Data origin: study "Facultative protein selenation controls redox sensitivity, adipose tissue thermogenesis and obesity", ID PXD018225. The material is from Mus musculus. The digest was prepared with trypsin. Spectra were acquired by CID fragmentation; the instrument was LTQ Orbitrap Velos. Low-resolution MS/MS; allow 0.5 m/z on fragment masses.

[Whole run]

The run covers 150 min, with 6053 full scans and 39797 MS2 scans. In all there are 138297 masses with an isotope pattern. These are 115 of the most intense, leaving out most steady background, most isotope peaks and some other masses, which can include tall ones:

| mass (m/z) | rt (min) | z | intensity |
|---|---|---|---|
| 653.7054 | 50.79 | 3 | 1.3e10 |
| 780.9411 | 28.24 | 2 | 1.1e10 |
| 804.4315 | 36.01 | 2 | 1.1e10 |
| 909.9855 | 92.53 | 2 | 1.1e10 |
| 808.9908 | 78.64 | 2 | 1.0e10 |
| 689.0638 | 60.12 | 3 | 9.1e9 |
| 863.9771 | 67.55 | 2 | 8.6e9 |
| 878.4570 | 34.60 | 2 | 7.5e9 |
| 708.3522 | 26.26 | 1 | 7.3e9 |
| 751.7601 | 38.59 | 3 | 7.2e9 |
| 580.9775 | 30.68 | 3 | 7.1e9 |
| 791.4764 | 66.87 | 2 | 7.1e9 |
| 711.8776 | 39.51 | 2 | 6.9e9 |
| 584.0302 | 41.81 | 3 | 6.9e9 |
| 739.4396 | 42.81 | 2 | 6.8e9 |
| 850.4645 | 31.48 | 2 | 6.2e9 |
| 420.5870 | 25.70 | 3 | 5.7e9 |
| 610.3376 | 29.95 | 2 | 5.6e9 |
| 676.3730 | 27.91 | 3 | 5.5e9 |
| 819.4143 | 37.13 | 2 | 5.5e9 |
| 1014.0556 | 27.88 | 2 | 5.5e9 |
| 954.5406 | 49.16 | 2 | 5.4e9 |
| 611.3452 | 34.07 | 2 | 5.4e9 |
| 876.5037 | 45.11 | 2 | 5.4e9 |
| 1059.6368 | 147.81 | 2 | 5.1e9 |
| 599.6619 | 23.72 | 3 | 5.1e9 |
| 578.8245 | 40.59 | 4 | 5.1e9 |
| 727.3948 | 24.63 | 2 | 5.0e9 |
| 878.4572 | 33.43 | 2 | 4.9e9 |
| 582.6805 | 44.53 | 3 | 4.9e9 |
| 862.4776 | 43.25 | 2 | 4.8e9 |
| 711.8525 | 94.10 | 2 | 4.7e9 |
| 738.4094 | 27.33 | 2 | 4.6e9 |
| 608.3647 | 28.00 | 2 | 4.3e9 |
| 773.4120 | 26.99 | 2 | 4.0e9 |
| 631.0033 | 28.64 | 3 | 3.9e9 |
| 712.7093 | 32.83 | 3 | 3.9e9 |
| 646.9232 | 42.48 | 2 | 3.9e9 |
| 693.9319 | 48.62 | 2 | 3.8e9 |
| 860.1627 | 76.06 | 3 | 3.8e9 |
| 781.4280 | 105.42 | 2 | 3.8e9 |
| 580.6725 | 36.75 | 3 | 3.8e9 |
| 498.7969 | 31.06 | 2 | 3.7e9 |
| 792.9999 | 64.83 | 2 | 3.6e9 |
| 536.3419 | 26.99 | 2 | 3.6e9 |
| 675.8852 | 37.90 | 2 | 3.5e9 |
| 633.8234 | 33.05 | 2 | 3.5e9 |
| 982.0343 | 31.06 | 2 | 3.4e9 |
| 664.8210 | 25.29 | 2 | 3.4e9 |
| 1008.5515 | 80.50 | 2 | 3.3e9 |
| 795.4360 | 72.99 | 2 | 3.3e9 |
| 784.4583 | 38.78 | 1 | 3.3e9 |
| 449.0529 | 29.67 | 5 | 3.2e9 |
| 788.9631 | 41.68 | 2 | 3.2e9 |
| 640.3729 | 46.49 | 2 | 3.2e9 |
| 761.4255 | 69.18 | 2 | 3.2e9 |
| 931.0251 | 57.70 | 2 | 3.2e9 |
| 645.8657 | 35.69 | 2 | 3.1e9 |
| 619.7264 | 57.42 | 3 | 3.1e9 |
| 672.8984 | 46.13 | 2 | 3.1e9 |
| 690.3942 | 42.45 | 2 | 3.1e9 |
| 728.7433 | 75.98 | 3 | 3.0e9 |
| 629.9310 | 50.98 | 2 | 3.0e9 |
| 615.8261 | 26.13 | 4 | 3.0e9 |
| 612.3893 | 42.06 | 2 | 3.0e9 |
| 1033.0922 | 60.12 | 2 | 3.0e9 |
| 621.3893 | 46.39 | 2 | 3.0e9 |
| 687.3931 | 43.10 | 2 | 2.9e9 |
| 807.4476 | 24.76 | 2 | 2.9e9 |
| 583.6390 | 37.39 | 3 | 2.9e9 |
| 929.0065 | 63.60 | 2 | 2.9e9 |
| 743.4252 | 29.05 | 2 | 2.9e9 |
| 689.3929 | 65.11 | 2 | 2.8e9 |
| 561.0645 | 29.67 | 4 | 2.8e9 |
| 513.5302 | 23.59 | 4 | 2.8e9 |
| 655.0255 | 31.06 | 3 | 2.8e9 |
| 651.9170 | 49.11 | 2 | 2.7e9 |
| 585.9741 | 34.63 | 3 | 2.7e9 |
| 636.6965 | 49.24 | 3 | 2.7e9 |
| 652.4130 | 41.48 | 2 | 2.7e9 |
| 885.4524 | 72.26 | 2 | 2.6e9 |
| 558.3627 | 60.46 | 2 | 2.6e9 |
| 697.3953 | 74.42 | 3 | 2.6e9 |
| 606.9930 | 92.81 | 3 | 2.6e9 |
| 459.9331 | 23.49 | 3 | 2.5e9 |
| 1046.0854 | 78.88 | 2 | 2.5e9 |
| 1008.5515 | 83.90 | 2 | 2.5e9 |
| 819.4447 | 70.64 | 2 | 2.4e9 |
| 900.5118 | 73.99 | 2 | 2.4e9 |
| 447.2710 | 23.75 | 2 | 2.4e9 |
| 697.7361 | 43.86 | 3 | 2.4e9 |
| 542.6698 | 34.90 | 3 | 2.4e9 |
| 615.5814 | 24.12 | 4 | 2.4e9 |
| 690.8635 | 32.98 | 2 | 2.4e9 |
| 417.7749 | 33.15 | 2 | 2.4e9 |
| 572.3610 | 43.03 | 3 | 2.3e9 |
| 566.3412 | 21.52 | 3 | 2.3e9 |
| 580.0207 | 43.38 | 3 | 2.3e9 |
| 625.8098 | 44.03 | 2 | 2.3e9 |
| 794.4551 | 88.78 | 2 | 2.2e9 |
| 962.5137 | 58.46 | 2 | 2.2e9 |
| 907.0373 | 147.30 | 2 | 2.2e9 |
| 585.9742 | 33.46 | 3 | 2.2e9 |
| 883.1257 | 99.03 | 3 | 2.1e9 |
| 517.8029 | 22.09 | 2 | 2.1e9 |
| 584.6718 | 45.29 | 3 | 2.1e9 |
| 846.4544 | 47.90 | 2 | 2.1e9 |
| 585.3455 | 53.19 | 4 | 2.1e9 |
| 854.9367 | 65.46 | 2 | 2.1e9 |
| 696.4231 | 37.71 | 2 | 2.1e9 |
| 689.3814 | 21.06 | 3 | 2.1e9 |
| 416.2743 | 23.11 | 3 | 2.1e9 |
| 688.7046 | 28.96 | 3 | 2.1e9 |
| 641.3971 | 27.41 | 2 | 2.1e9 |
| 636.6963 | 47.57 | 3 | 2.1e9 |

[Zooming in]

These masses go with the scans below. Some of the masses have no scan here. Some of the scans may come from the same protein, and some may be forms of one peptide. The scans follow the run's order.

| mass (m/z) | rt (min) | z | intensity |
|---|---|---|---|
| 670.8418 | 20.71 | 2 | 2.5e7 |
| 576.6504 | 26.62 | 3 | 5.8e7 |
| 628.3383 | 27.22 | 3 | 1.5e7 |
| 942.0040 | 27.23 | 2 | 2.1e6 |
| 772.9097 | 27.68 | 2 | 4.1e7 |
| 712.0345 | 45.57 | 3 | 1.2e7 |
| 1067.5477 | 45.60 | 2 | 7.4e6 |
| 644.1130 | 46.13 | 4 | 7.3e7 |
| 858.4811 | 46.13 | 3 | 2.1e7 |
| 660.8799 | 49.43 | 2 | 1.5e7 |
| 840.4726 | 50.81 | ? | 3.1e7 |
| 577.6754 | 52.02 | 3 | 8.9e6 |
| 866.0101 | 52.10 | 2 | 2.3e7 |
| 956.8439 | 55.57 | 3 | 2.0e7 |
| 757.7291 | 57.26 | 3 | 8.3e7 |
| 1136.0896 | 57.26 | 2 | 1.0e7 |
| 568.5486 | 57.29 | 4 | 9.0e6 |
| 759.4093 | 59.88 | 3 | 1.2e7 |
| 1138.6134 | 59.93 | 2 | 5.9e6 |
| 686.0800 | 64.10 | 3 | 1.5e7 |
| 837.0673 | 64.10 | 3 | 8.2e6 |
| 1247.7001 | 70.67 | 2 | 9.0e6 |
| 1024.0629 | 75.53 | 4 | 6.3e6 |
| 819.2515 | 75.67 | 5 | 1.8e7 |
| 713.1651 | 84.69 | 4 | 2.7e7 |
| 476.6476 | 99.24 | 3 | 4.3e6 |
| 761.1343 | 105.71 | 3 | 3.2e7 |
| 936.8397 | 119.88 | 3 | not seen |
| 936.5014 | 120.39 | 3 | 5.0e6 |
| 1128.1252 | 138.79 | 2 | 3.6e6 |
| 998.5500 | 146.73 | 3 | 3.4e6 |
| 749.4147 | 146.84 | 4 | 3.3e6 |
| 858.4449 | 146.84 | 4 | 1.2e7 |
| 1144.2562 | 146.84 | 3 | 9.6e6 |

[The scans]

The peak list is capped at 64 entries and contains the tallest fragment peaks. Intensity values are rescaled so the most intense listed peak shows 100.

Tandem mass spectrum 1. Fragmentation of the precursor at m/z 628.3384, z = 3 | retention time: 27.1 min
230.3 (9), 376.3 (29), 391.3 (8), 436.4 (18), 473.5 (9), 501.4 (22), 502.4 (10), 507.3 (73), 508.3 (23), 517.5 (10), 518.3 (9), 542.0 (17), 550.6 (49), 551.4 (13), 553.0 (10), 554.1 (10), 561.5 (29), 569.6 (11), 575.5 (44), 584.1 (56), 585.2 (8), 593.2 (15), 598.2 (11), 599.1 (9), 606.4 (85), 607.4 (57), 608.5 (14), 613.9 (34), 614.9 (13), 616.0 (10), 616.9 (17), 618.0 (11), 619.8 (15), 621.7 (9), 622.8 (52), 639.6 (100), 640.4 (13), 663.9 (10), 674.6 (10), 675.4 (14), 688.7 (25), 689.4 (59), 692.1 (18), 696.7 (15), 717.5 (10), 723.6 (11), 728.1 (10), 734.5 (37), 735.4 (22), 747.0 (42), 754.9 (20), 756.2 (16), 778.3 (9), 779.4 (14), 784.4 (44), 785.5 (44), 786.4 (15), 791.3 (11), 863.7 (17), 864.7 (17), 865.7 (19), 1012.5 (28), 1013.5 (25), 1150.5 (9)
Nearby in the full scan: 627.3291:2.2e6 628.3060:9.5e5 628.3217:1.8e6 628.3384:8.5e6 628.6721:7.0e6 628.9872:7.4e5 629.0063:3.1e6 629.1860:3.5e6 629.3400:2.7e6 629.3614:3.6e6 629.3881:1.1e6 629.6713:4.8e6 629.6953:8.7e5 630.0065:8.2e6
Assigned peaks:
ion	m/z
y1	376.3
y5++	436.4
b3	501.4
b3 M+1	502.4
y2	507.3
y2 M+1	508.3
y6++	550.6
b8++	575.5
y3	606.4
b9++	639.6
y9++	692.1
y4	734.5
y4 M+1	735.4
b6 or y11++	784.4
b7	1012.5
Putative peptide: (tmt)-SLAPGEC(nem)HQVMK(tmt), probability 99%
Protein: Microtubule-actin cross-linking factor 1, isoforms 1/2/3/4 (Macf1, Q9QXZ0)

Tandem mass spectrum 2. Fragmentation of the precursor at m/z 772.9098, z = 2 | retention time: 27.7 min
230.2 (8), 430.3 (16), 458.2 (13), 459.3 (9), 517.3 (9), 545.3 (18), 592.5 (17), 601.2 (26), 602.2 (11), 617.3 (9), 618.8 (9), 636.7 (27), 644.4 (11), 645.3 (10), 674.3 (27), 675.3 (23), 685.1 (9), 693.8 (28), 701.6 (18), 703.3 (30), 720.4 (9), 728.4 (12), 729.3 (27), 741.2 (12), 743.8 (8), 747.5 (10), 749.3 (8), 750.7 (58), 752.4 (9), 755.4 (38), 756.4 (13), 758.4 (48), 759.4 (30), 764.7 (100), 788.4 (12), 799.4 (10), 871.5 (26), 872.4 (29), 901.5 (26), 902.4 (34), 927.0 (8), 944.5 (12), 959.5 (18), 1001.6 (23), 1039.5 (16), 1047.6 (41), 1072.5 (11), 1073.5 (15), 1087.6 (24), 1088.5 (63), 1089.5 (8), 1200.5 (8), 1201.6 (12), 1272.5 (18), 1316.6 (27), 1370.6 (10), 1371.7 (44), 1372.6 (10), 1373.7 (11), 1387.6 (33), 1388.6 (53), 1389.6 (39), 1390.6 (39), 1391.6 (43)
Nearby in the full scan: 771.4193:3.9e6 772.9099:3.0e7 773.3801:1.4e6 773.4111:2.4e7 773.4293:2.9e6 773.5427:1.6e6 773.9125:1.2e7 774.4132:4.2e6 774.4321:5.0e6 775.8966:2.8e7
Assigned peaks:
ion	m/z
a1	430.3
b1	458.2
a2	517.3
b2	545.3
b3	644.4
y6	674.3
b4	758.4
b4 M+1	759.4
b5	871.5
y8	901.5
b7	1072.5
y10	1087.6
b8	1200.5
b10	1370.6
Putative peptide: (tmt)-C(nem)SVNISNQAVR, probability 99%
Protein: PDZ and LIM domain protein 2 (Pdlim2, Q8R1G6)

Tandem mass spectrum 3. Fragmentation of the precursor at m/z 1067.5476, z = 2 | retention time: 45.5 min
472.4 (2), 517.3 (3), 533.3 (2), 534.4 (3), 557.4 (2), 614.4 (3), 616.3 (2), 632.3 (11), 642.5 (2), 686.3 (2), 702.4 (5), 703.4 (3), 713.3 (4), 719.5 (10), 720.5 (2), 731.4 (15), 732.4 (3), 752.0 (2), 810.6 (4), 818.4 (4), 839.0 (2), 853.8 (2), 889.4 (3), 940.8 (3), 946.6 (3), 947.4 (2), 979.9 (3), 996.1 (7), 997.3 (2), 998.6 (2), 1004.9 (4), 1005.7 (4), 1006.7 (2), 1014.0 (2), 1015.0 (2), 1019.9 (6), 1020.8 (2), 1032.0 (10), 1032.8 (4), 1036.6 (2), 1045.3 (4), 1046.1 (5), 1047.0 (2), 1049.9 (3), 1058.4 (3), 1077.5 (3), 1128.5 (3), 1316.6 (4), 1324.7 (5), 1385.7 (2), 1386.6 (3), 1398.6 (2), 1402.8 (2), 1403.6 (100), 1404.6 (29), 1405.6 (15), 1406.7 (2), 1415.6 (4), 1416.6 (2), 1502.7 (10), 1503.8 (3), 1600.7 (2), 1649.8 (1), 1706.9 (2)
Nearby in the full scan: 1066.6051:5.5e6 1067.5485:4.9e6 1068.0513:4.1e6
Assigned peaks:
ion	m/z
y3-NH3	517.3
y3	534.4
b7-H2O	614.4
b7	632.3
b8-H2O	713.3
y5	719.5
y5 M+1	720.5
b8	731.4
b8 M+1	732.4
y6	818.4
y15++	889.4
y7	946.6
y7 M+1	947.4
y18++	1032.0
y8	1077.5
b13	1316.6
y11-H2O	1385.7
y11-NH3	1386.6
b14-NH3	1398.6
y11	1403.6
y11 M+1	1404.6
b14	1415.6
b14 M+1	1416.6
y12	1502.7
y12 M+1	1503.8
b16	1600.7
Putative peptide: AAVDAGFVPNDMQVGQTGK(tmt), probability 99%
Protein: Electron transfer flavoprotein subunit alpha, mitochondrial (Etfa, Q99LC5)

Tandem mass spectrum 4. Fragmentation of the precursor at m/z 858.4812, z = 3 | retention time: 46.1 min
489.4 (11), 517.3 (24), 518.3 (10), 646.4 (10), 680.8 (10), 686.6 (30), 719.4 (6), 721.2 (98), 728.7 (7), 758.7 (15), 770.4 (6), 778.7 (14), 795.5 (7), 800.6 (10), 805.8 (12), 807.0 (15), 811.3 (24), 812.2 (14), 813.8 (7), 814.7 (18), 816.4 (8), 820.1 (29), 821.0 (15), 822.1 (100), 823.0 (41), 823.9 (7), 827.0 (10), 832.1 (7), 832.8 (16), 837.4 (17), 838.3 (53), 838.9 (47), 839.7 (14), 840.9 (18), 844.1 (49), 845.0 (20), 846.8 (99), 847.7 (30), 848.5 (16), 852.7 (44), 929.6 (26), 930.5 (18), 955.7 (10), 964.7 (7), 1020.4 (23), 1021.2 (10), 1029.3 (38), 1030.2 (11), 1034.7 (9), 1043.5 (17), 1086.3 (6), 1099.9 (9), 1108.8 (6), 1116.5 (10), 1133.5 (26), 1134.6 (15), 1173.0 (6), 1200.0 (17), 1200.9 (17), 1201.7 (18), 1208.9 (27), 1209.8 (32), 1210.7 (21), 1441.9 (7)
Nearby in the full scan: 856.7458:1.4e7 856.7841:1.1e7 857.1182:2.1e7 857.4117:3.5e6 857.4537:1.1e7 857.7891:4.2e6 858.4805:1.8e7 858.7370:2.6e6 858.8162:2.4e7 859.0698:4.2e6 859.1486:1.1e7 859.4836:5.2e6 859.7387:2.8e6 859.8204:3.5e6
Assigned peaks:
ion	m/z
y2	489.4
b3	517.3
b3 M+1	518.3
b4	646.4
y15+++	686.6
y10++	721.2
b11++ or y17+++	758.7
y11++	778.7
b12-H2O++	813.8
p-H2O+++	852.7
y6	929.6
y6 M+1	930.5
y14-H2O++	955.7
y14++	964.7
y15++	1029.3
b16++	1043.5
b17++	1099.9
b8-NH3	1116.5
b8	1133.5
b8 M+1	1134.6
Putative peptide: (tmt)-ATDETDRDIIREPLTELK(tmt), probability 99%
Protein: Microtubule-actin cross-linking factor 1, isoforms 1/2/3/4 (Macf1, Q9QXZ0)

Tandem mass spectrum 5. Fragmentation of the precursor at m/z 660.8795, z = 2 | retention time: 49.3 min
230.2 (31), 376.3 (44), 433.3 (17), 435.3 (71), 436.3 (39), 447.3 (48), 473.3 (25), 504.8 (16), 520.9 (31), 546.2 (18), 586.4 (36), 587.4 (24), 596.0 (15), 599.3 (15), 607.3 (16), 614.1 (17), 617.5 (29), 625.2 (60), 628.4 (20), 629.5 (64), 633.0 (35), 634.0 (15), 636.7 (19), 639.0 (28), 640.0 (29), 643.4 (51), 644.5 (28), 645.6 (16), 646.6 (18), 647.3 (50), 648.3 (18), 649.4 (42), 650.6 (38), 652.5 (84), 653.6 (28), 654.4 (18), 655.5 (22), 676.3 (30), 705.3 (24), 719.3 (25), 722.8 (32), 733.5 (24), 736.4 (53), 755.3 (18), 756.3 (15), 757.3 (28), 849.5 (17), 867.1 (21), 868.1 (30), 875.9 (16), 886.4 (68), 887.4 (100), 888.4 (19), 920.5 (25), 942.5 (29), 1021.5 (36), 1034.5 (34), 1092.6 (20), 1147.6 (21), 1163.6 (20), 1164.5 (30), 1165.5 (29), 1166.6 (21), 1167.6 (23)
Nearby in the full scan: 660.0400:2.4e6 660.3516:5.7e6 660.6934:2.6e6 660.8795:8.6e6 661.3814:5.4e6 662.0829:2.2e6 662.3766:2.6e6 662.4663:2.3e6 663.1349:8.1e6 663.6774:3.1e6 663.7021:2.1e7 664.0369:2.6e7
Assigned peaks:
ion	m/z
y3	435.3
b3	473.3
b4	586.4
b7	886.4
Putative peptide: (tmt)-ATALANDFLR, probability 85%
Protein: Palmitoyl thioesterase CPT1C (Cpt1c, Q8BGD5)

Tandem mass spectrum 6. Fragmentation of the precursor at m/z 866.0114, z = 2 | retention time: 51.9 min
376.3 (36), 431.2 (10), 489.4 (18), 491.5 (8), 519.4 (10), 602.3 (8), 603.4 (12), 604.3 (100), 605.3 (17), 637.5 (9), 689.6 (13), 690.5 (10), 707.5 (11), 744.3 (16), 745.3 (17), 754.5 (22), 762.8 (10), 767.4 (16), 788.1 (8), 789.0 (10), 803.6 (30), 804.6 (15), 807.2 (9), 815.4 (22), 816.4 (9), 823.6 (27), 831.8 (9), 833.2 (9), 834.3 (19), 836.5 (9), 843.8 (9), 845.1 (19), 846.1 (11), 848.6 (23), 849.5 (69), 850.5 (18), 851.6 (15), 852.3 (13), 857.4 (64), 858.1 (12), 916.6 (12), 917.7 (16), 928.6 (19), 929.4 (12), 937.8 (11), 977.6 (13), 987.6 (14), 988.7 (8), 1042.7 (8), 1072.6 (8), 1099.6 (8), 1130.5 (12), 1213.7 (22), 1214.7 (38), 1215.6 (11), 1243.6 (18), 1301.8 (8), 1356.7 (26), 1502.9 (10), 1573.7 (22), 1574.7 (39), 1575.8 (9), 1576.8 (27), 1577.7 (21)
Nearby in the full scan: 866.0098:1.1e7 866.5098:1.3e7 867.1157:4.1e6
Assigned peaks:
ion	m/z
y1	376.3
b3	431.2
y2	489.4
y3	602.3
y4	689.6
b6	744.3
y5	803.6
y5 M+1	804.6
b7	815.4
b7 M+1	816.4
p-H2O++	857.4
y6	916.6
b8	928.6
b8 M+1	929.4
y7	987.6
y7 M+1	988.7
b9	1042.7
y8-NH3	1099.6
y9	1213.7
Putative peptide: (tmt)-GGSSPEALNSLLK(tmt), probability 99%
Protein: Microtubule-actin cross-linking factor 1, isoforms 1/2/3/4 (Macf1, Q9QXZ0)

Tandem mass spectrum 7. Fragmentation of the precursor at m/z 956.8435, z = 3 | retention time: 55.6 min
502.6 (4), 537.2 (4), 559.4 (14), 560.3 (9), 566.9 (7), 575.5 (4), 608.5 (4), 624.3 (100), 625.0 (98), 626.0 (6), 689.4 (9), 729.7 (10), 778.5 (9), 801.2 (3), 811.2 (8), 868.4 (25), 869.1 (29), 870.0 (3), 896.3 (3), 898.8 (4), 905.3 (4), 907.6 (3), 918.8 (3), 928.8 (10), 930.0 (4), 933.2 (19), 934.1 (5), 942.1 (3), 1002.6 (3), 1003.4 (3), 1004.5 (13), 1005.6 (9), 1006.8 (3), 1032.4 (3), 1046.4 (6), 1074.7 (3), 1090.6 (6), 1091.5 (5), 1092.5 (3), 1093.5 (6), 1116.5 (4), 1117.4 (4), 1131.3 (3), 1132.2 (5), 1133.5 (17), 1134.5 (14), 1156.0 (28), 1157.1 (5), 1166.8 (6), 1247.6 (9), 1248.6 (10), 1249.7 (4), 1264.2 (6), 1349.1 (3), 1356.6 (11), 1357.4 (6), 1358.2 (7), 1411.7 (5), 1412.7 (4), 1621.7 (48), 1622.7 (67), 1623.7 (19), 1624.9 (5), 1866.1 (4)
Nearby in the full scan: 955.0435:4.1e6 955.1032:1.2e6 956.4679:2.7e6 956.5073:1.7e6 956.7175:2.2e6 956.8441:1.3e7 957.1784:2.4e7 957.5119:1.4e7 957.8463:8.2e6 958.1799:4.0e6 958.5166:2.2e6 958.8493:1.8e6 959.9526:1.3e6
Assigned peaks:
ion	m/z
y5	537.2
b3	559.4
b6++	566.9
y6	608.5
b7++	624.3
y12++	625.0
b9++	729.7
y8	778.5
b10++ or y15++	811.2
b11++	868.4
y16++	869.1
y9	907.6
b12++	933.2
b5	1003.4
y10	1004.5
y10 M+1	1005.6
b15++	1074.7
y11-NH3	1116.5
b16++	1131.3
y11	1133.5
y11 M+1	1134.5
y19++	1156.0
b17++	1166.8
b7	1247.6
y12	1248.6
y12 M+1	1249.7
y13	1411.7
y13 M+1	1412.7
y15	1621.7
Putative peptide: (tmt)-LTDSK(tmt)EDPIYDEPEGLAPAPPR, probability 99%
Protein: Docking protein 1 (Dok1, P97465)

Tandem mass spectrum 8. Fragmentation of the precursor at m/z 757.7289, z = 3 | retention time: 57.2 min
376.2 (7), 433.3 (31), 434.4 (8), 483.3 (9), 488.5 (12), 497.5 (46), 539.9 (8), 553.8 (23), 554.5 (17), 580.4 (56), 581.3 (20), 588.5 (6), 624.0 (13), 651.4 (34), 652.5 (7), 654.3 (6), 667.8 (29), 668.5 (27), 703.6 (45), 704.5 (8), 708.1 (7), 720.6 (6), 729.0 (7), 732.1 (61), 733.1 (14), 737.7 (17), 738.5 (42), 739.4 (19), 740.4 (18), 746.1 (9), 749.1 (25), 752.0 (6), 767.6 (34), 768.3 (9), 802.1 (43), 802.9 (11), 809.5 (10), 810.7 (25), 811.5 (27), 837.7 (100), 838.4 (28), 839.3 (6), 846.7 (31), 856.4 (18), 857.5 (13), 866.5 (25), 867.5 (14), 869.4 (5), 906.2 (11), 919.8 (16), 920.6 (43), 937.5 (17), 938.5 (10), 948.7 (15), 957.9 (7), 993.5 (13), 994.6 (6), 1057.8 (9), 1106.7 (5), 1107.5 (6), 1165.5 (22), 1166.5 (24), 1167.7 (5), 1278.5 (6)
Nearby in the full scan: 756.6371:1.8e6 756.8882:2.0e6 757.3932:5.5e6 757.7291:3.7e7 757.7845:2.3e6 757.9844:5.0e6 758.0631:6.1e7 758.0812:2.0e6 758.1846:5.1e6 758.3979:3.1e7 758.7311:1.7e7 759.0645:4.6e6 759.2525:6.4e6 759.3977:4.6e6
Assigned peaks:
ion	m/z
y1	376.2
y2	433.3
y2 M+1	434.4
b6++	497.5
b7++	553.8
y3	580.4
y3 M+1	581.3
y4	651.4
y4 M+1	652.5
b8++	667.8
b9++	703.6
b10++	732.1
y5	738.5
y5 M+1	739.4
p-H2O+++	752.0
b11++	767.6
b12-H2O++	802.1
y6	809.5
b12++	810.7
b5-H2O	838.4
b5-H2O M+1	839.3
b13++	846.7
b5	856.4
y7	866.5
y7 M+1	867.5
b14++	919.8
y8	937.5
y8 M+1	938.5
b15++ or y15-H2O++	948.7
y15++	957.9
b6	993.5
b6 M+1	994.6
b7	1106.7
y9	1165.5
Putative peptide: (tmt)-QFSYTHIC(nem)AGASAFGK(tmt), probability 99%
Protein: Electron transfer flavoprotein subunit alpha, mitochondrial (Etfa, Q99LC5)

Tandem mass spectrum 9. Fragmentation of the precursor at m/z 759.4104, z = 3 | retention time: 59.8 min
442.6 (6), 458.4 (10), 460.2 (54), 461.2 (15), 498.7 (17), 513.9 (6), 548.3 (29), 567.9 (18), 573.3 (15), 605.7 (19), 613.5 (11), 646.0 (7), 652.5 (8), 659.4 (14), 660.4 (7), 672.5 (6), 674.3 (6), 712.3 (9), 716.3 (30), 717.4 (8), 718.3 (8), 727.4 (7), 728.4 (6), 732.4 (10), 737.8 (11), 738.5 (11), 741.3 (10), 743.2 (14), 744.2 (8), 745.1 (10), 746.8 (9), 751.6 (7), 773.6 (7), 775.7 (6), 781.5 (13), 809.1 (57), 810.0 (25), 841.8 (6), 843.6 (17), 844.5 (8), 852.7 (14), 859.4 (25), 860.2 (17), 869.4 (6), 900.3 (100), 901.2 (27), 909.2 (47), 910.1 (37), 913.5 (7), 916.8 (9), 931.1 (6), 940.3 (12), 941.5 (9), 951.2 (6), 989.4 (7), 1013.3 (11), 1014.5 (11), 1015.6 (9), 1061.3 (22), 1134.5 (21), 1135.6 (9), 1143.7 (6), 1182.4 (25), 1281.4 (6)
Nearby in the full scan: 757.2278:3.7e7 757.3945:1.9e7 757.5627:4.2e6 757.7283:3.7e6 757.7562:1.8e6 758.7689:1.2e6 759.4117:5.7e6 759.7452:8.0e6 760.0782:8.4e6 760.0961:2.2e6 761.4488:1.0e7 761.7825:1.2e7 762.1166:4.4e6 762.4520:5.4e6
Assigned peaks:
ion	m/z
y4	460.2
y4 M+1	461.2
y5	573.3
b5 or b11-H2O++	613.5
a6	732.4
b14++	773.6
b15++	809.1
b16-H2O++	843.6
b16++	852.7
y8 or b7	859.4
b17-H2O++	900.3
b17++	909.2
y18++	916.8
Putative peptide: (tmt)-GGTPAFVPSSLSSQASLPTSR, probability 85%
Protein: PDZ and LIM domain protein 2 (Pdlim2, Q8R1G6)

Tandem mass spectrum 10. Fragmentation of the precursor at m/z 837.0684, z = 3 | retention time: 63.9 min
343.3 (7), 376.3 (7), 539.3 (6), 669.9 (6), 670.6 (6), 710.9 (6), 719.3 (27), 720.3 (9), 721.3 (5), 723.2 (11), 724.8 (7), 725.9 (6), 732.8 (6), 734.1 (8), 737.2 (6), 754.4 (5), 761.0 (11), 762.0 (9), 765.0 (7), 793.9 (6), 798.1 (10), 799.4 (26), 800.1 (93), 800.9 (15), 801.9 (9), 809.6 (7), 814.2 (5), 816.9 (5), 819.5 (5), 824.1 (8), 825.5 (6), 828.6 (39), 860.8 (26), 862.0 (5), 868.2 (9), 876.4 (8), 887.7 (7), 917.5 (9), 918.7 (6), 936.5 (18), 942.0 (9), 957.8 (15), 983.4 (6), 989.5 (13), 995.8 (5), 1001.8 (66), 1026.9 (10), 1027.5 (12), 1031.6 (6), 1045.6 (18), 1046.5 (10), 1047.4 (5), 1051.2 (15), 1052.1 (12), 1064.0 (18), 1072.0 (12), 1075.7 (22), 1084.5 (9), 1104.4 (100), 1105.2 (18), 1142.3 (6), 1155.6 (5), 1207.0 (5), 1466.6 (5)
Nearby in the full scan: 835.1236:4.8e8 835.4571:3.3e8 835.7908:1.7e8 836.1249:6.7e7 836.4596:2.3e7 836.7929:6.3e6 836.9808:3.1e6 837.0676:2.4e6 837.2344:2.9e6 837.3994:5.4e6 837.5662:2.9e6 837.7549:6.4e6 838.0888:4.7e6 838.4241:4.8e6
Assigned peaks: no ion series assigned
Putative peptide: not identified

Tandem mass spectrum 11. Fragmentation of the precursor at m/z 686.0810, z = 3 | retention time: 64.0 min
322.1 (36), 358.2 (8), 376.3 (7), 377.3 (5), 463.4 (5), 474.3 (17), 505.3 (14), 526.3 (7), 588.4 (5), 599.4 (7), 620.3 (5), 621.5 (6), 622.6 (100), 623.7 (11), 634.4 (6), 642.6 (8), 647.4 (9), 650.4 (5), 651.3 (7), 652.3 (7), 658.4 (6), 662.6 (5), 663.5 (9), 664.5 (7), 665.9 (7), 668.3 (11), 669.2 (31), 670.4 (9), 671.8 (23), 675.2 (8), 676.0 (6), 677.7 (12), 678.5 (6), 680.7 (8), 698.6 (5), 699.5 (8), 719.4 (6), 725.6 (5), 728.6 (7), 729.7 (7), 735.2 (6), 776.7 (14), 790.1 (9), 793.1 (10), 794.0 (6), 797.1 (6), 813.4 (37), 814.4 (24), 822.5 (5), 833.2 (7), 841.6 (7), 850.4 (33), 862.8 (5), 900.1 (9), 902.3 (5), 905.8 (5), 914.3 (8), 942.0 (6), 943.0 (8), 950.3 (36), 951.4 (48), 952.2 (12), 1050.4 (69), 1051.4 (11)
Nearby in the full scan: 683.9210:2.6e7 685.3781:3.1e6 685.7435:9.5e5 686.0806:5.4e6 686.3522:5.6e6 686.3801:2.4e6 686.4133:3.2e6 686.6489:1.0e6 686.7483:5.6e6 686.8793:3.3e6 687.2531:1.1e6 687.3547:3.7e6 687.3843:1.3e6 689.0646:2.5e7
Assigned peaks:
ion	m/z
y1	376.3
y2	505.3
b3	599.4
y3	620.3
y8++	622.6
b4	698.6
b11++	776.7
b5	813.4
b5 M+1	814.4
y12++	850.4
Putative peptide: (tmt)-QLQVDLQILRDEK(tmt), probability 99%
Protein: Microtubule-actin cross-linking factor 1, isoforms 1/2/3/4 (Macf1, Q9QXZ0)

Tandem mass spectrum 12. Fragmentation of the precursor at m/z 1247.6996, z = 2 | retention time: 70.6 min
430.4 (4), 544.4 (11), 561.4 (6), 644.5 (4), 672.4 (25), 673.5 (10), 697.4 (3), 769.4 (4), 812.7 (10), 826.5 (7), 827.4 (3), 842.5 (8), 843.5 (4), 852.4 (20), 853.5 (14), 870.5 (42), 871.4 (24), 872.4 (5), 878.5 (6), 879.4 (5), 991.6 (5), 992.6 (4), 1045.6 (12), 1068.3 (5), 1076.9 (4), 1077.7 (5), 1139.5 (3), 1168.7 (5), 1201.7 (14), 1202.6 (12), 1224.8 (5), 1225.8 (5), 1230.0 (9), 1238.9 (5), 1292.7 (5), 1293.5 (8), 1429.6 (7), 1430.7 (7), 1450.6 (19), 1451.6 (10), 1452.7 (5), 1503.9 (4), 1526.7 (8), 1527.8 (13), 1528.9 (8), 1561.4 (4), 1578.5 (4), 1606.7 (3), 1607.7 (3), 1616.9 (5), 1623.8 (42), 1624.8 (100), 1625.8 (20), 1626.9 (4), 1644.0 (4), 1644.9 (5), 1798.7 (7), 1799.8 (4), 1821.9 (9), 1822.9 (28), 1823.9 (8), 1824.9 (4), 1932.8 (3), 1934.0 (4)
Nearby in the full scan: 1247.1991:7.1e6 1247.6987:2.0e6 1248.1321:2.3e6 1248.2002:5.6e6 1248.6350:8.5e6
Assigned peaks:
ion	m/z
b3	544.4
a4	644.5
b4	672.4
b4 M+1	673.5
b5	769.4
y13++	812.7
a6	842.5
b6-H2O	852.4
b6	870.5
b6 M+1	871.4
y6	878.5
y7	991.6
y7 M+1	992.6
y9	1201.7
y9 M+1	1202.6
b10	1292.7
y11	1429.6
y11 M+1	1430.7
y12	1526.7
y13-NH3	1606.7
y13-NH3 M+1	1607.7
y13	1623.8
y15	1821.9
Putative peptide: (tmt)-SLNQPTPPPMPILSQSEAK(tmt) as its M+1 isotope, probability 95%
Protein: Microtubule-actin cross-linking factor 1, isoforms 1/2/3/4 (Macf1, Q9QXZ0)

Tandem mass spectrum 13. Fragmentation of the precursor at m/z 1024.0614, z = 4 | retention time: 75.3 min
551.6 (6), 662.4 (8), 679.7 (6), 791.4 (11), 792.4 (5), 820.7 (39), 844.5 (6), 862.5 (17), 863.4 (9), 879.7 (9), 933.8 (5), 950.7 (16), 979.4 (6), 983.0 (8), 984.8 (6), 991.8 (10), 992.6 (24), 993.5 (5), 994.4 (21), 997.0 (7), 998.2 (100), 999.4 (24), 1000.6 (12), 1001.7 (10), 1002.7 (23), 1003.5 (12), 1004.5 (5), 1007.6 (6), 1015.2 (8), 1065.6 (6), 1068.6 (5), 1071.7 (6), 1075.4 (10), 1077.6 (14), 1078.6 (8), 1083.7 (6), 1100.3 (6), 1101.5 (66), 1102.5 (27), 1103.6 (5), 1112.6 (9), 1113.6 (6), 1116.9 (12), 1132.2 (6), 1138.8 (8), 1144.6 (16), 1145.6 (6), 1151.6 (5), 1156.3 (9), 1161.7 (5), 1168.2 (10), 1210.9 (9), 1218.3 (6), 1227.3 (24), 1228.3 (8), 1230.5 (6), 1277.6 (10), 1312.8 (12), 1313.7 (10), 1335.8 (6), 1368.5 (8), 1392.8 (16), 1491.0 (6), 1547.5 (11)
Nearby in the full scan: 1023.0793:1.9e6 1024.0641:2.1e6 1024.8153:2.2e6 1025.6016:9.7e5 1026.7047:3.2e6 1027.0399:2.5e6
Assigned peaks:
ion	m/z
b7++	551.6
y4	662.4
y5	791.4
y5 M+1	792.4
b12++	820.7
b4	844.5
y6	862.5
y6 M+1	863.4
b14++	933.8
b24+++	950.7
b15++	983.0
b25+++	994.4
y26+++	998.2
y7	999.4
y7 M+1	1000.6
b17++	1075.4
b27+++ or y29-H2O+++	1077.6
b7	1101.5
b7 M+1	1102.5
y8	1112.6
y8 M+1	1113.6
b18++	1132.2
b19-H2O++	1151.6
b30+++	1168.2
b31+++	1210.9
y21++	1227.3
b23++	1368.5
b25++	1491.0
b26++	1547.5
Putative peptide: (tmt)-GK(tmt)AEAADLRPGDIIVAINGQSAENMLHAEAQSK(tmt) as its M+1 isotope, probability 75%; alternatively (tmt)-GK(tmt)AEAADLRPGDIIVAIN(deam)GQSAENMLHAEAQSK(tmt), probability 15%; alternatively (tmt)-GK(tmt)AEAADLRPGDIIVAINGQSAEN(deam)MLHAEAQSK(tmt), probability 5%
The extra dalton could be deamidation or an isotope peak.
Protein: PDZ and LIM domain protein 2 (Pdlim2, Q8R1G6)

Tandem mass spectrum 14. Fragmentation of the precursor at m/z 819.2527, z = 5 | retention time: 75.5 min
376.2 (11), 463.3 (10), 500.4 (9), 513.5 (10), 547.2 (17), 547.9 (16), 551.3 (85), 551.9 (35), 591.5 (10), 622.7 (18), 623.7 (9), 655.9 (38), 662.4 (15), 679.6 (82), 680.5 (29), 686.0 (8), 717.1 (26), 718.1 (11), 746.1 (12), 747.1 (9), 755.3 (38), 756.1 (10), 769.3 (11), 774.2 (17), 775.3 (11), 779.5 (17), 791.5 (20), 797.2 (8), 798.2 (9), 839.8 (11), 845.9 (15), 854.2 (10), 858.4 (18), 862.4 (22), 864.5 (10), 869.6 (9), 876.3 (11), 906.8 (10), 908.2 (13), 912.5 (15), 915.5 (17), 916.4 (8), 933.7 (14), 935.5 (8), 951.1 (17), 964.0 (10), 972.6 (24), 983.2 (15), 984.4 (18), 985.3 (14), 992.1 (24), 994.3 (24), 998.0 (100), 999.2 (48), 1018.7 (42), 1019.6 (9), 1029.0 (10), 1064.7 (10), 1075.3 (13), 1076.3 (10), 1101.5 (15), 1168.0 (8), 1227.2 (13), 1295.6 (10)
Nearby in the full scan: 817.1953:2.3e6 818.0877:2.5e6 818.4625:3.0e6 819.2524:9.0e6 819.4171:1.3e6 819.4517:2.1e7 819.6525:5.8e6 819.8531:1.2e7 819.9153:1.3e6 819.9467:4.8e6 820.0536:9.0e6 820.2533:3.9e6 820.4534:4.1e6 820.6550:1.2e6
Assigned peaks:
ion	m/z
y1	376.2
y2	463.3
y7++	500.4
b7++	551.3
y3	591.5
y4	662.4
b16+++ or y10++	679.6
b9++	686.0
b18+++	755.3
y12++	779.5
y5	791.5
y6	862.4
b5	915.5
b5 M+1	916.4
b14++	933.7
y16++	972.6
b15++	983.2
y26+++	998.0
b16++	1018.7
y17++	1029.0
y18++	1064.7
b17++	1075.3
b7	1101.5
y21++	1227.2
Putative peptide: (tmt)-GK(tmt)AEAADLRPGDIIVAINGQSAENMLHAEAQSK(tmt), probability 99%
Protein: PDZ and LIM domain protein 2 (Pdlim2, Q8R1G6)

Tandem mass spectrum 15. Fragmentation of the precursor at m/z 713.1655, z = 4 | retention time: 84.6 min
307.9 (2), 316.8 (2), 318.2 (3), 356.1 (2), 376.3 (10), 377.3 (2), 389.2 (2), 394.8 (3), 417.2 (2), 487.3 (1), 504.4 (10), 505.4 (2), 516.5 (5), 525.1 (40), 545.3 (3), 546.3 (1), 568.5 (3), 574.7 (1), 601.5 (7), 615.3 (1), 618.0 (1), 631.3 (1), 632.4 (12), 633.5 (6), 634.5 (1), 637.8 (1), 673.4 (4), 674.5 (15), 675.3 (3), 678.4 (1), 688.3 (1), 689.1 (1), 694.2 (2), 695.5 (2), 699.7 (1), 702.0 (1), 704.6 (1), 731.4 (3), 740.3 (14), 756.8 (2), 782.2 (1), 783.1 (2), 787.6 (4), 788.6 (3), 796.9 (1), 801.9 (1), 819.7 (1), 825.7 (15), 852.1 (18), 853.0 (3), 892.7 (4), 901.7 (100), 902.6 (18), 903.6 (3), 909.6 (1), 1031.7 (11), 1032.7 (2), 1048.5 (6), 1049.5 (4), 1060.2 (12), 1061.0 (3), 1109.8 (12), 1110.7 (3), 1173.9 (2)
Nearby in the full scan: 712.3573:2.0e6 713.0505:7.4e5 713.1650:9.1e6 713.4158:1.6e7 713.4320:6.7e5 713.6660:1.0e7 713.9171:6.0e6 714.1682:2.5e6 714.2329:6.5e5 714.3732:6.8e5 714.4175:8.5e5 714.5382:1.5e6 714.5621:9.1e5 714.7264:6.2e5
Assigned peaks:
ion	m/z
y1	376.3
y1 M+1	377.3
y5++	394.8
y2	504.4
y2 M+1	505.4
y7++	525.1
y3	632.4
y3 M+1	633.5
b7++	674.5
y4	731.4
b9++	787.6
b10++	852.1
b11-H2O++	892.7
b11++	901.7
b13++	1031.7
y7	1048.5
y7 M+1	1049.5
b14++	1060.2
b15++	1109.8
b16++	1173.9
Putative peptide: (tmt)-EK(tmt)LLEYLPEEVPYGVQQK(tmt), probability 99%
Protein: GTPase Era, mitochondrial (Eral1, Q9CZU4)

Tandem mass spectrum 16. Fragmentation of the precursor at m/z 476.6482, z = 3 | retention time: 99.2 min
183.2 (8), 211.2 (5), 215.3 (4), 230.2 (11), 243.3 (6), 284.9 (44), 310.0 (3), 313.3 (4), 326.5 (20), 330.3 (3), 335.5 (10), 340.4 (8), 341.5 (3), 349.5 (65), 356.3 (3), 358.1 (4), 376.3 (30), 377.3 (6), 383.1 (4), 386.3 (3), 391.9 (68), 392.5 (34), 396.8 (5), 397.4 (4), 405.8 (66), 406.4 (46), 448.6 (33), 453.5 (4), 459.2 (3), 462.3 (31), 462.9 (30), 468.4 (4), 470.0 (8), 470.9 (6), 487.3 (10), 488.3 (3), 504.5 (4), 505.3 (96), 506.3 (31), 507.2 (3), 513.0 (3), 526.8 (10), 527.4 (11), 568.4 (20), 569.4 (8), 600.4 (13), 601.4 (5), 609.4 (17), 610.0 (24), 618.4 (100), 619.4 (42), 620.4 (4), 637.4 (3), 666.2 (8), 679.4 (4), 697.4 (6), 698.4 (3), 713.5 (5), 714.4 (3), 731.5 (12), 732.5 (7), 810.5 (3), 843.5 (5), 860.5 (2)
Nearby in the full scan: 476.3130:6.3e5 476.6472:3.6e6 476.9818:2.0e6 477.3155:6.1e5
Assigned peaks:
ion	m/z
y1	376.3
y1 M+1	377.3
b6++	405.8
b7++	462.3
y2-H2O	487.3
y2	505.3
y2 M+1	506.3
b8++	526.8
b4	600.4
y3	618.4
y3 M+1	619.4
b5	713.5
b5 M+1	714.4
Putative peptide: (tmt)-VLASLPLEK(tmt), probability 65%; alternatively (tmt)-VLASLLPEK(tmt), probability 5%
These differ by one swap of neighbours.

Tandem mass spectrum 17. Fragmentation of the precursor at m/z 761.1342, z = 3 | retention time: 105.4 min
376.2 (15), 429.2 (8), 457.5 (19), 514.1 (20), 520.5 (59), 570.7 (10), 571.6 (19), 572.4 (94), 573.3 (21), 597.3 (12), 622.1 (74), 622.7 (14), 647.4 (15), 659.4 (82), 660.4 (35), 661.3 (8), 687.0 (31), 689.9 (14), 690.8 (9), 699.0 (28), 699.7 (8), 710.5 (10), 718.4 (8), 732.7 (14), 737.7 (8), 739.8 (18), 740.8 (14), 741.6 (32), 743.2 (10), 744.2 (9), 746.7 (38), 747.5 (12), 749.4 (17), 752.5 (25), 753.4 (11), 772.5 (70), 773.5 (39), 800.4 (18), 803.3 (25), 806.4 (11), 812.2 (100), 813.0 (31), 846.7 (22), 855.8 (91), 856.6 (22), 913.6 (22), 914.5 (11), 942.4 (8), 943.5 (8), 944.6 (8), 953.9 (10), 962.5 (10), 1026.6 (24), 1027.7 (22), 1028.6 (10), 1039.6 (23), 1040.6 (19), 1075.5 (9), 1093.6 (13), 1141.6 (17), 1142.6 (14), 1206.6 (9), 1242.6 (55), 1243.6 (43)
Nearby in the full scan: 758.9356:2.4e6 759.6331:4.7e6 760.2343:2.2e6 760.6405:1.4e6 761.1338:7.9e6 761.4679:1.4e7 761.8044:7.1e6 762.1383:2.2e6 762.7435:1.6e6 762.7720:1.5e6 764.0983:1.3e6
Assigned peaks:
ion	m/z
y1	376.2
y8++	520.5
b8++	571.6
y3	572.4
y3 M+1	573.3
b9++	622.1
y4	659.4
y4 M+1	660.4
b11-H2O++	689.9
b11++	699.0
y12++	741.6
b12-H2O++	746.7
y5	772.5
y5 M+1	773.5
b5	800.4
b13++	812.2
b14++	855.8
b6	913.6
b6 M+1	914.5
y16++	962.5
b7	1026.6
y8	1039.6
y8 M+1	1040.6
b8	1141.6
b8 M+1	1142.6
b9	1242.6
b9 M+1	1243.6
Putative peptide: (tmt)-ETQVILLDTPGIISPVK(tmt), probability 99%
Protein: GTPase Era, mitochondrial (Eral1, Q9CZU4)

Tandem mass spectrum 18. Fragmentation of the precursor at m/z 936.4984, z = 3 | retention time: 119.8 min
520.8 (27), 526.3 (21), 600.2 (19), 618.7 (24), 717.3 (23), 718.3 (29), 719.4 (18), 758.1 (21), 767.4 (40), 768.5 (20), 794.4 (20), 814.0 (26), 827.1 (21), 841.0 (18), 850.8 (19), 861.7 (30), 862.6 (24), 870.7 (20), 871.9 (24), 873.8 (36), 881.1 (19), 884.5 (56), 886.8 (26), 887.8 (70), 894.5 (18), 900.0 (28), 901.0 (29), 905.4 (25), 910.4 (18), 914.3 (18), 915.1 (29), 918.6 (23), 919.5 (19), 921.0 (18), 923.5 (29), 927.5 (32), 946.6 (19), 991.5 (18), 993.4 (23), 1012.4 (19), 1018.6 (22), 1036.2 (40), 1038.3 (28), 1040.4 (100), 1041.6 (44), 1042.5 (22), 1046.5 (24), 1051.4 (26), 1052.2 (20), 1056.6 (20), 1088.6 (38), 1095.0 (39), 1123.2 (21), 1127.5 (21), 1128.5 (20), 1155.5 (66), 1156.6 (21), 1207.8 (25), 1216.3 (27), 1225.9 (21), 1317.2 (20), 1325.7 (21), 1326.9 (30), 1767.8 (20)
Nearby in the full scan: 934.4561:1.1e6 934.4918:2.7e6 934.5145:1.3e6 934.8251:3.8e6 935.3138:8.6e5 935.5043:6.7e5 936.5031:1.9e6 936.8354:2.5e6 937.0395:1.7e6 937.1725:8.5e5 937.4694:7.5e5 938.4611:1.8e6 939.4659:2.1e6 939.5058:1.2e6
Assigned peaks:
ion	m/z
y10++	520.8
y7	717.3
b12-H2O++	767.4
y16++	827.1
b13++	841.0
b14++	884.5
y10	1040.4
y10 M+1	1041.6
b17++	1046.5
b7	1056.6
b18++	1095.0
b19++	1123.2
y11	1127.5
b8	1155.5
b8 M+1	1156.6
b23++	1317.2
b14	1767.8
Putative peptide: (tmt)-LAEC(nem)VSVVPVTVESPPEPGAVAFR, probability 80%
Protein: Docking protein 1 (Dok1, P97465), if the peptide is right

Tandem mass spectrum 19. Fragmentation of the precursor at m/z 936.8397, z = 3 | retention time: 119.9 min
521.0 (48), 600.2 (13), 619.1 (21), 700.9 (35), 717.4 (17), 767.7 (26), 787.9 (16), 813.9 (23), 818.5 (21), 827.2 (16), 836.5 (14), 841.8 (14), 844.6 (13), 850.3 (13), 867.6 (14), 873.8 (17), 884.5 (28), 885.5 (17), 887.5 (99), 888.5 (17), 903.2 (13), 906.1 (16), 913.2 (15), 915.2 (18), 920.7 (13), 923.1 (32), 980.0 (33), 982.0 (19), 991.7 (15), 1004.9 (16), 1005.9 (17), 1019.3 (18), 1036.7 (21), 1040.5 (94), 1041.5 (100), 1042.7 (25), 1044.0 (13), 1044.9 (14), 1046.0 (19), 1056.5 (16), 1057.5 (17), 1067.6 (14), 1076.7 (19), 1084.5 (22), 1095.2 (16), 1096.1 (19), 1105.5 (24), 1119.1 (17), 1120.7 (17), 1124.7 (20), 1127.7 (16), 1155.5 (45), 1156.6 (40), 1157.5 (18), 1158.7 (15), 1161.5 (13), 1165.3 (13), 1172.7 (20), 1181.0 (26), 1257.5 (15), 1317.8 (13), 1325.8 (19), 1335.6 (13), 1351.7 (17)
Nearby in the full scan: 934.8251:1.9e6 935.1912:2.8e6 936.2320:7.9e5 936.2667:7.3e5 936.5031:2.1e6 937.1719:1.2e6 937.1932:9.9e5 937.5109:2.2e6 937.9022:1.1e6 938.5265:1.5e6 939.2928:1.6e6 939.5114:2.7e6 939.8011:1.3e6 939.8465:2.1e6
Assigned peaks:
ion	m/z
y10++	521.0
y7	717.4
y16++	827.2
b14++	884.5
y20++	1019.3
y10	1040.5
b17++	1046.0
b7	1056.5
y11	1127.7
b8	1155.5
b8 M+1	1156.6
b10	1351.7
Putative peptide: (tmt)-LAEC(nem)VSVVPVTVESPPEPGAVAFR as its M+1 isotope, probability 70%
Protein: Docking protein 1 (Dok1, P97465), if the peptide is right

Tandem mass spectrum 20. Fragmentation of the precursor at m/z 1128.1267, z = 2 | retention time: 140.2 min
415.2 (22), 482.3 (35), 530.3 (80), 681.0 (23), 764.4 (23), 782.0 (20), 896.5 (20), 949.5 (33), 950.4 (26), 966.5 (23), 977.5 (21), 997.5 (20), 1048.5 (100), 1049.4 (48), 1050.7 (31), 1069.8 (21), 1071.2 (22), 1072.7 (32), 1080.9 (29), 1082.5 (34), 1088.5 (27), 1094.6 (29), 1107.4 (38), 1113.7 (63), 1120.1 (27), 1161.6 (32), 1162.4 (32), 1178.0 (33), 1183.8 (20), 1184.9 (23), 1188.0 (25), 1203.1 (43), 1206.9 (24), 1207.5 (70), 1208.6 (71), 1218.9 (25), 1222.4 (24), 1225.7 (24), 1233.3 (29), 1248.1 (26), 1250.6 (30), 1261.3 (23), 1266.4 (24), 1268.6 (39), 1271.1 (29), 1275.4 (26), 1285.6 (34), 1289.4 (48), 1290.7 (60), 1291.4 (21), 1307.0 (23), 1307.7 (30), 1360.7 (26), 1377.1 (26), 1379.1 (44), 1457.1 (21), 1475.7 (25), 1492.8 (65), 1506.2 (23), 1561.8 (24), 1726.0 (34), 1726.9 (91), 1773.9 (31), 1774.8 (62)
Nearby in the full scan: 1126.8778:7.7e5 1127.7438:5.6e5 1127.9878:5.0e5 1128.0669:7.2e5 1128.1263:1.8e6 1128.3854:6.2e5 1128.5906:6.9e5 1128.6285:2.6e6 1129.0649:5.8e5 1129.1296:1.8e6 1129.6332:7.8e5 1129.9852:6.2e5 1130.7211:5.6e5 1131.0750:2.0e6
Assigned peaks:
ion	m/z
b2	415.2
y4	482.3
b3	530.3
b5	764.4
y15++	782.0
b7	949.5
y9	966.5
b8	1048.5
b8 M+1	1049.4
y10	1094.6
p-NH3++	1120.1
b9	1161.6
y11	1207.5
b11	1360.7
y16	1726.0
b15	1773.9
Putative peptide: (tmt)-ANDYANAVLQALSNVPPLR, probability 99%
Protein: Ubiquitin carboxyl-terminal hydrolase 39 (Usp39, Q3TIX9)

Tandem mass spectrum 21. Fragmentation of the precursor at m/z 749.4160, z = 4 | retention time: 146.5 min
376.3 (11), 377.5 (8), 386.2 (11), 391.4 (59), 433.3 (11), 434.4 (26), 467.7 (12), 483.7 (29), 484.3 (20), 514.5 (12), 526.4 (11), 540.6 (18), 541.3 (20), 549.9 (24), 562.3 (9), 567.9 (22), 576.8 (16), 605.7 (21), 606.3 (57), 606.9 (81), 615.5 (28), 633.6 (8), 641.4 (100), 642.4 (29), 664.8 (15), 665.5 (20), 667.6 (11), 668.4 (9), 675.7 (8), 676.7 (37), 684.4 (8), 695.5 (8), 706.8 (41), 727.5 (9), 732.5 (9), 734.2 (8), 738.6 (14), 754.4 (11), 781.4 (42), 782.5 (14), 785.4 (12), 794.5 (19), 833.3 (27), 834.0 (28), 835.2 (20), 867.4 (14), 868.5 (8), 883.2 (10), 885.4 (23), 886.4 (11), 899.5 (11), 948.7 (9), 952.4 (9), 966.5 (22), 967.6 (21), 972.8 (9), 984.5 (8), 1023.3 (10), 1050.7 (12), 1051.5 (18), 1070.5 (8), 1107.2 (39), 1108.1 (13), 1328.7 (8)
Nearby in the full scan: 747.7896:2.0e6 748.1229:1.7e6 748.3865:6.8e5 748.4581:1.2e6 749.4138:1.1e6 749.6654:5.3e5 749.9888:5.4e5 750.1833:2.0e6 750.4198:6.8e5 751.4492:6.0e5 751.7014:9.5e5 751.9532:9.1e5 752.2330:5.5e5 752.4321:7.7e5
Assigned peaks:
ion	m/z
y1	376.3
y5++	391.4
b11++	664.8
y4	684.4
b5	727.5
y5	781.4
y5 M+1	782.5
y11++	785.4
y13++	883.2
y14++	948.7
y15++	984.5
b17++	1050.7
b18++	1107.2
b11	1328.7
Putative peptide: (tmt)-VISPTGNEAMVPSVC(nem)FLIPPPNK(tmt) as its M+1 isotope, probability 90%
Protein: Microtubule-actin cross-linking factor 1, isoforms 1/2/3/4 (Macf1, Q9QXZ0)

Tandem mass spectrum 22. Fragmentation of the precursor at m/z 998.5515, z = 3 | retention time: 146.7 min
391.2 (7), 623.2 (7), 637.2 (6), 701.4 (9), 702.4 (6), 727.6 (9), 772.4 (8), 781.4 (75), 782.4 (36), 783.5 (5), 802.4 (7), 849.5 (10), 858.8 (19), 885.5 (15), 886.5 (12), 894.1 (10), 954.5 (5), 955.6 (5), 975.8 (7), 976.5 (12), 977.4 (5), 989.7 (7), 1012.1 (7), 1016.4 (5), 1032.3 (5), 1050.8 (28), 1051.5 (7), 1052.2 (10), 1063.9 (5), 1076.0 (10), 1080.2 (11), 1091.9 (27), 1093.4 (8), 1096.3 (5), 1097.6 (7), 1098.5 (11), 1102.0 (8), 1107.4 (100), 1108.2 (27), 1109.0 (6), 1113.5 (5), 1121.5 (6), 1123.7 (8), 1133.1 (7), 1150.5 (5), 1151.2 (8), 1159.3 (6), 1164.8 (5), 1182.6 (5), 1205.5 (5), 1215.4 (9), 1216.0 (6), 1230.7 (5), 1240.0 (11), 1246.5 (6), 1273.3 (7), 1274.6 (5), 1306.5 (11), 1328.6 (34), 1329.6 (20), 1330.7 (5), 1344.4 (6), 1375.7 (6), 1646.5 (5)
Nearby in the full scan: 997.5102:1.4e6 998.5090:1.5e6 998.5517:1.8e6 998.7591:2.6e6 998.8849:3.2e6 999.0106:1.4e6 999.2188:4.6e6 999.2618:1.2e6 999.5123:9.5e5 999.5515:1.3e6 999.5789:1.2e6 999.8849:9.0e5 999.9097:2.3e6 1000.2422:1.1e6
Assigned peaks:
ion	m/z
y5++	391.2
y5	781.4
y5 M+1	782.4
b17++	1050.8
b9	1098.5
b18++	1107.4
b11	1328.6
b11 M+1	1329.6
Putative peptide: (tmt)-VISPTGNEAMVPSVC(nem)FLIPPPNK(tmt), probability 60%
Protein: Microtubule-actin cross-linking factor 1, isoforms 1/2/3/4 (Macf1, Q9QXZ0), if the peptide is right

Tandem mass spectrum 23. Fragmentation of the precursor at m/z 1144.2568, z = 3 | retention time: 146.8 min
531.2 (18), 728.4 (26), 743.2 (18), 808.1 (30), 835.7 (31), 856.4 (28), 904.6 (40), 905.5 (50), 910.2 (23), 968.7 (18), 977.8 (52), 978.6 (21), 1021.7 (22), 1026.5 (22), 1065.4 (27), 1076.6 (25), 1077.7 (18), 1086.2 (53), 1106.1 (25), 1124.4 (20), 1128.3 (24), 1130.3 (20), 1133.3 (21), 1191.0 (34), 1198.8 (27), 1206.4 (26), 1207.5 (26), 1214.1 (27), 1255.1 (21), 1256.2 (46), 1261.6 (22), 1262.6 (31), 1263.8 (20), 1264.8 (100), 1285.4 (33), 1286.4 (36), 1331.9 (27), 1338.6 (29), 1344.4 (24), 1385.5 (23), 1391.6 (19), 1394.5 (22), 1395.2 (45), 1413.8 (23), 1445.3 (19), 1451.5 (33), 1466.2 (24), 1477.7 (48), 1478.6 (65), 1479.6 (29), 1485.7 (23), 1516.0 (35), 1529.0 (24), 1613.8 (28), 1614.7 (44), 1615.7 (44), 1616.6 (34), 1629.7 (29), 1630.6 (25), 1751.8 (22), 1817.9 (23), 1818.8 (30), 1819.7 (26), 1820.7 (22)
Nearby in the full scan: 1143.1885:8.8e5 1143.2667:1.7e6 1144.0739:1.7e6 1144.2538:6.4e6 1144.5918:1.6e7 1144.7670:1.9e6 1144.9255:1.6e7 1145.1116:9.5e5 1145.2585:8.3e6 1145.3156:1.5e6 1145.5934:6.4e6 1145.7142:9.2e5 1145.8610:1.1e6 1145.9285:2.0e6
Assigned peaks:
ion	m/z
y4	531.2
b4	728.4
y13++	808.1
b13++	835.7
b5	856.4
y7	904.6
y15++	910.2
b15++	977.8
b7-H2O	1026.5
b17-H2O++	1076.6
b19++	1206.4
b20-H2O++	1255.1
y10	1261.6
b9	1285.4
b22++	1394.5
b10	1413.8
y12	1477.7
y13	1614.7
y13 M+1	1615.7
y15	1818.8
y15 M+1	1819.7
Putative peptide: (tmt)-EQQLQSTLQQAQGFHSEIEDFLLELNR, probability 90%
Protein: Microtubule-actin cross-linking factor 1, isoforms 1/2/3/4 (Macf1, Q9QXZ0)

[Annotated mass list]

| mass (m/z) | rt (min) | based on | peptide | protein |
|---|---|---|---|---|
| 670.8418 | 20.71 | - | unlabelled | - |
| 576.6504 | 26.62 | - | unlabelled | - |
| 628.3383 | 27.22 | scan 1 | (tmt)-SLAPGEC(nem)HQVMK(tmt) | Macf1 |
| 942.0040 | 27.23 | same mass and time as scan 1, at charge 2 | (tmt)-SLAPGEC(nem)HQVMK(tmt) | Macf1 |
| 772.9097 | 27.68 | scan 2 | (tmt)-C(nem)SVNISNQAVR | Pdlim2 |
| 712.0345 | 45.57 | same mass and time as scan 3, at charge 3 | AAVDAGFVPNDMQVGQTGK(tmt) | Etfa |
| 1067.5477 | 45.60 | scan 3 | AAVDAGFVPNDMQVGQTGK(tmt) | Etfa |
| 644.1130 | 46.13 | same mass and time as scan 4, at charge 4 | (tmt)-ATDETDRDIIREPLTELK(tmt) | Macf1 |
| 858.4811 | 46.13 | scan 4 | (tmt)-ATDETDRDIIREPLTELK(tmt) | Macf1 |
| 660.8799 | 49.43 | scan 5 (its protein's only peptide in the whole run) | (tmt)-ATALANDFLR | Cpt1c (rests on one peptide) |
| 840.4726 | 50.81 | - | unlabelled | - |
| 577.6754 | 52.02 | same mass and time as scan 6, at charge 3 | (tmt)-GGSSPEALNSLLK(tmt) | Macf1 |
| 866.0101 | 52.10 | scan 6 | (tmt)-GGSSPEALNSLLK(tmt) | Macf1 |
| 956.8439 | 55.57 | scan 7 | (tmt)-LTDSK(tmt)EDPIYDEPEGLAPAPPR | Dok1 |
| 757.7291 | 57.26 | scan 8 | (tmt)-QFSYTHIC(nem)AGASAFGK(tmt) | Etfa |
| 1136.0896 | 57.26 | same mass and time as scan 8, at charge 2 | (tmt)-QFSYTHIC(nem)AGASAFGK(tmt) | Etfa |
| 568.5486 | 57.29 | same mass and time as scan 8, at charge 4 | (tmt)-QFSYTHIC(nem)AGASAFGK(tmt) | Etfa |
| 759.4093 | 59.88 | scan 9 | (tmt)-GGTPAFVPSSLSSQASLPTSR | Pdlim2 |
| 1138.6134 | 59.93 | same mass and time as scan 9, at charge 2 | (tmt)-GGTPAFVPSSLSSQASLPTSR | Pdlim2 |
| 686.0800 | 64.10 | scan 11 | (tmt)-QLQVDLQILRDEK(tmt) | Macf1 |
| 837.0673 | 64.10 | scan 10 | unlabelled | - |
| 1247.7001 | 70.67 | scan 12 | (tmt)-SLNQPTPPPMPILSQSEAK(tmt) as its M+1 isotope | Macf1 |
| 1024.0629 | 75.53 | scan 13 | (tmt)-GK(tmt)AEAADLRPGDIIVAINGQSAENMLHAEAQSK(tmt) as its M+1 isotope (uncertain) | Pdlim2 |
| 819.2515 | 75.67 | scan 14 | (tmt)-GK(tmt)AEAADLRPGDIIVAINGQSAENMLHAEAQSK(tmt) | Pdlim2 |
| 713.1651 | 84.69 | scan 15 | (tmt)-EK(tmt)LLEYLPEEVPYGVQQK(tmt) | Eral1 |
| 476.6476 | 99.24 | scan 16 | (tmt)-VLASLPLEK(tmt) (uncertain) | - |
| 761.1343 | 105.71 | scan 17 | (tmt)-ETQVILLDTPGIISPVK(tmt) | Eral1 |
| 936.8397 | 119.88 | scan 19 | (tmt)-LAEC(nem)VSVVPVTVESPPEPGAVAFR as its M+1 isotope (uncertain) | Dok1, if the peptide is right |
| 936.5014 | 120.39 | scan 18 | (tmt)-LAEC(nem)VSVVPVTVESPPEPGAVAFR (uncertain) | Dok1, if the peptide is right |
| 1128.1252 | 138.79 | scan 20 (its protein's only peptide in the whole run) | (tmt)-ANDYANAVLQALSNVPPLR | Usp39 (rests on one peptide) |
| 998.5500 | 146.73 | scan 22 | (tmt)-VISPTGNEAMVPSVC(nem)FLIPPPNK(tmt) (uncertain) | Macf1, if the peptide is right |
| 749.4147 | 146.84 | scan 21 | (tmt)-VISPTGNEAMVPSVC(nem)FLIPPPNK(tmt) as its M+1 isotope | Macf1 |
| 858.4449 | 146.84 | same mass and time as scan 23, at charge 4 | (tmt)-EQQLQSTLQQAQGFHSEIEDFLLELNR | Macf1 |
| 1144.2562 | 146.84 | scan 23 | (tmt)-EQQLQSTLQQAQGFHSEIEDFLLELNR | Macf1 |

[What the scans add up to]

- Scans 1, 4, 6, 11, 12, 21 and 23: 7 peptides of Microtubule-actin cross-linking factor 1, isoforms 1/2/3/4 (Macf1, Q9QXZ0). These scans cover residues 486-498, 905-927, 980-991, 3873-3885, 6140-6157, 6280-6306 and 6923-6941 of its 7354 residues. Scan 22 may belong here too.
- Scans 2, 9, 13 and 14: 3 peptides of PDZ and LIM domain protein 2 (Pdlim2, Q8R1G6). These scans cover residues 36-68, 252-272 and 286-296 of its 349 residues.
- Scans 3 and 8: 2 peptides of Electron transfer flavoprotein subunit alpha, mitochondrial (Etfa, Q99LC5). These scans cover residues 102-117 and 250-268 of its 333 residues.
- Scans 15 and 17: 2 peptides of GTPase Era, mitochondrial (Eral1, Q9CZU4). These scans cover residues 160-176 and 354-371 of its 437 residues.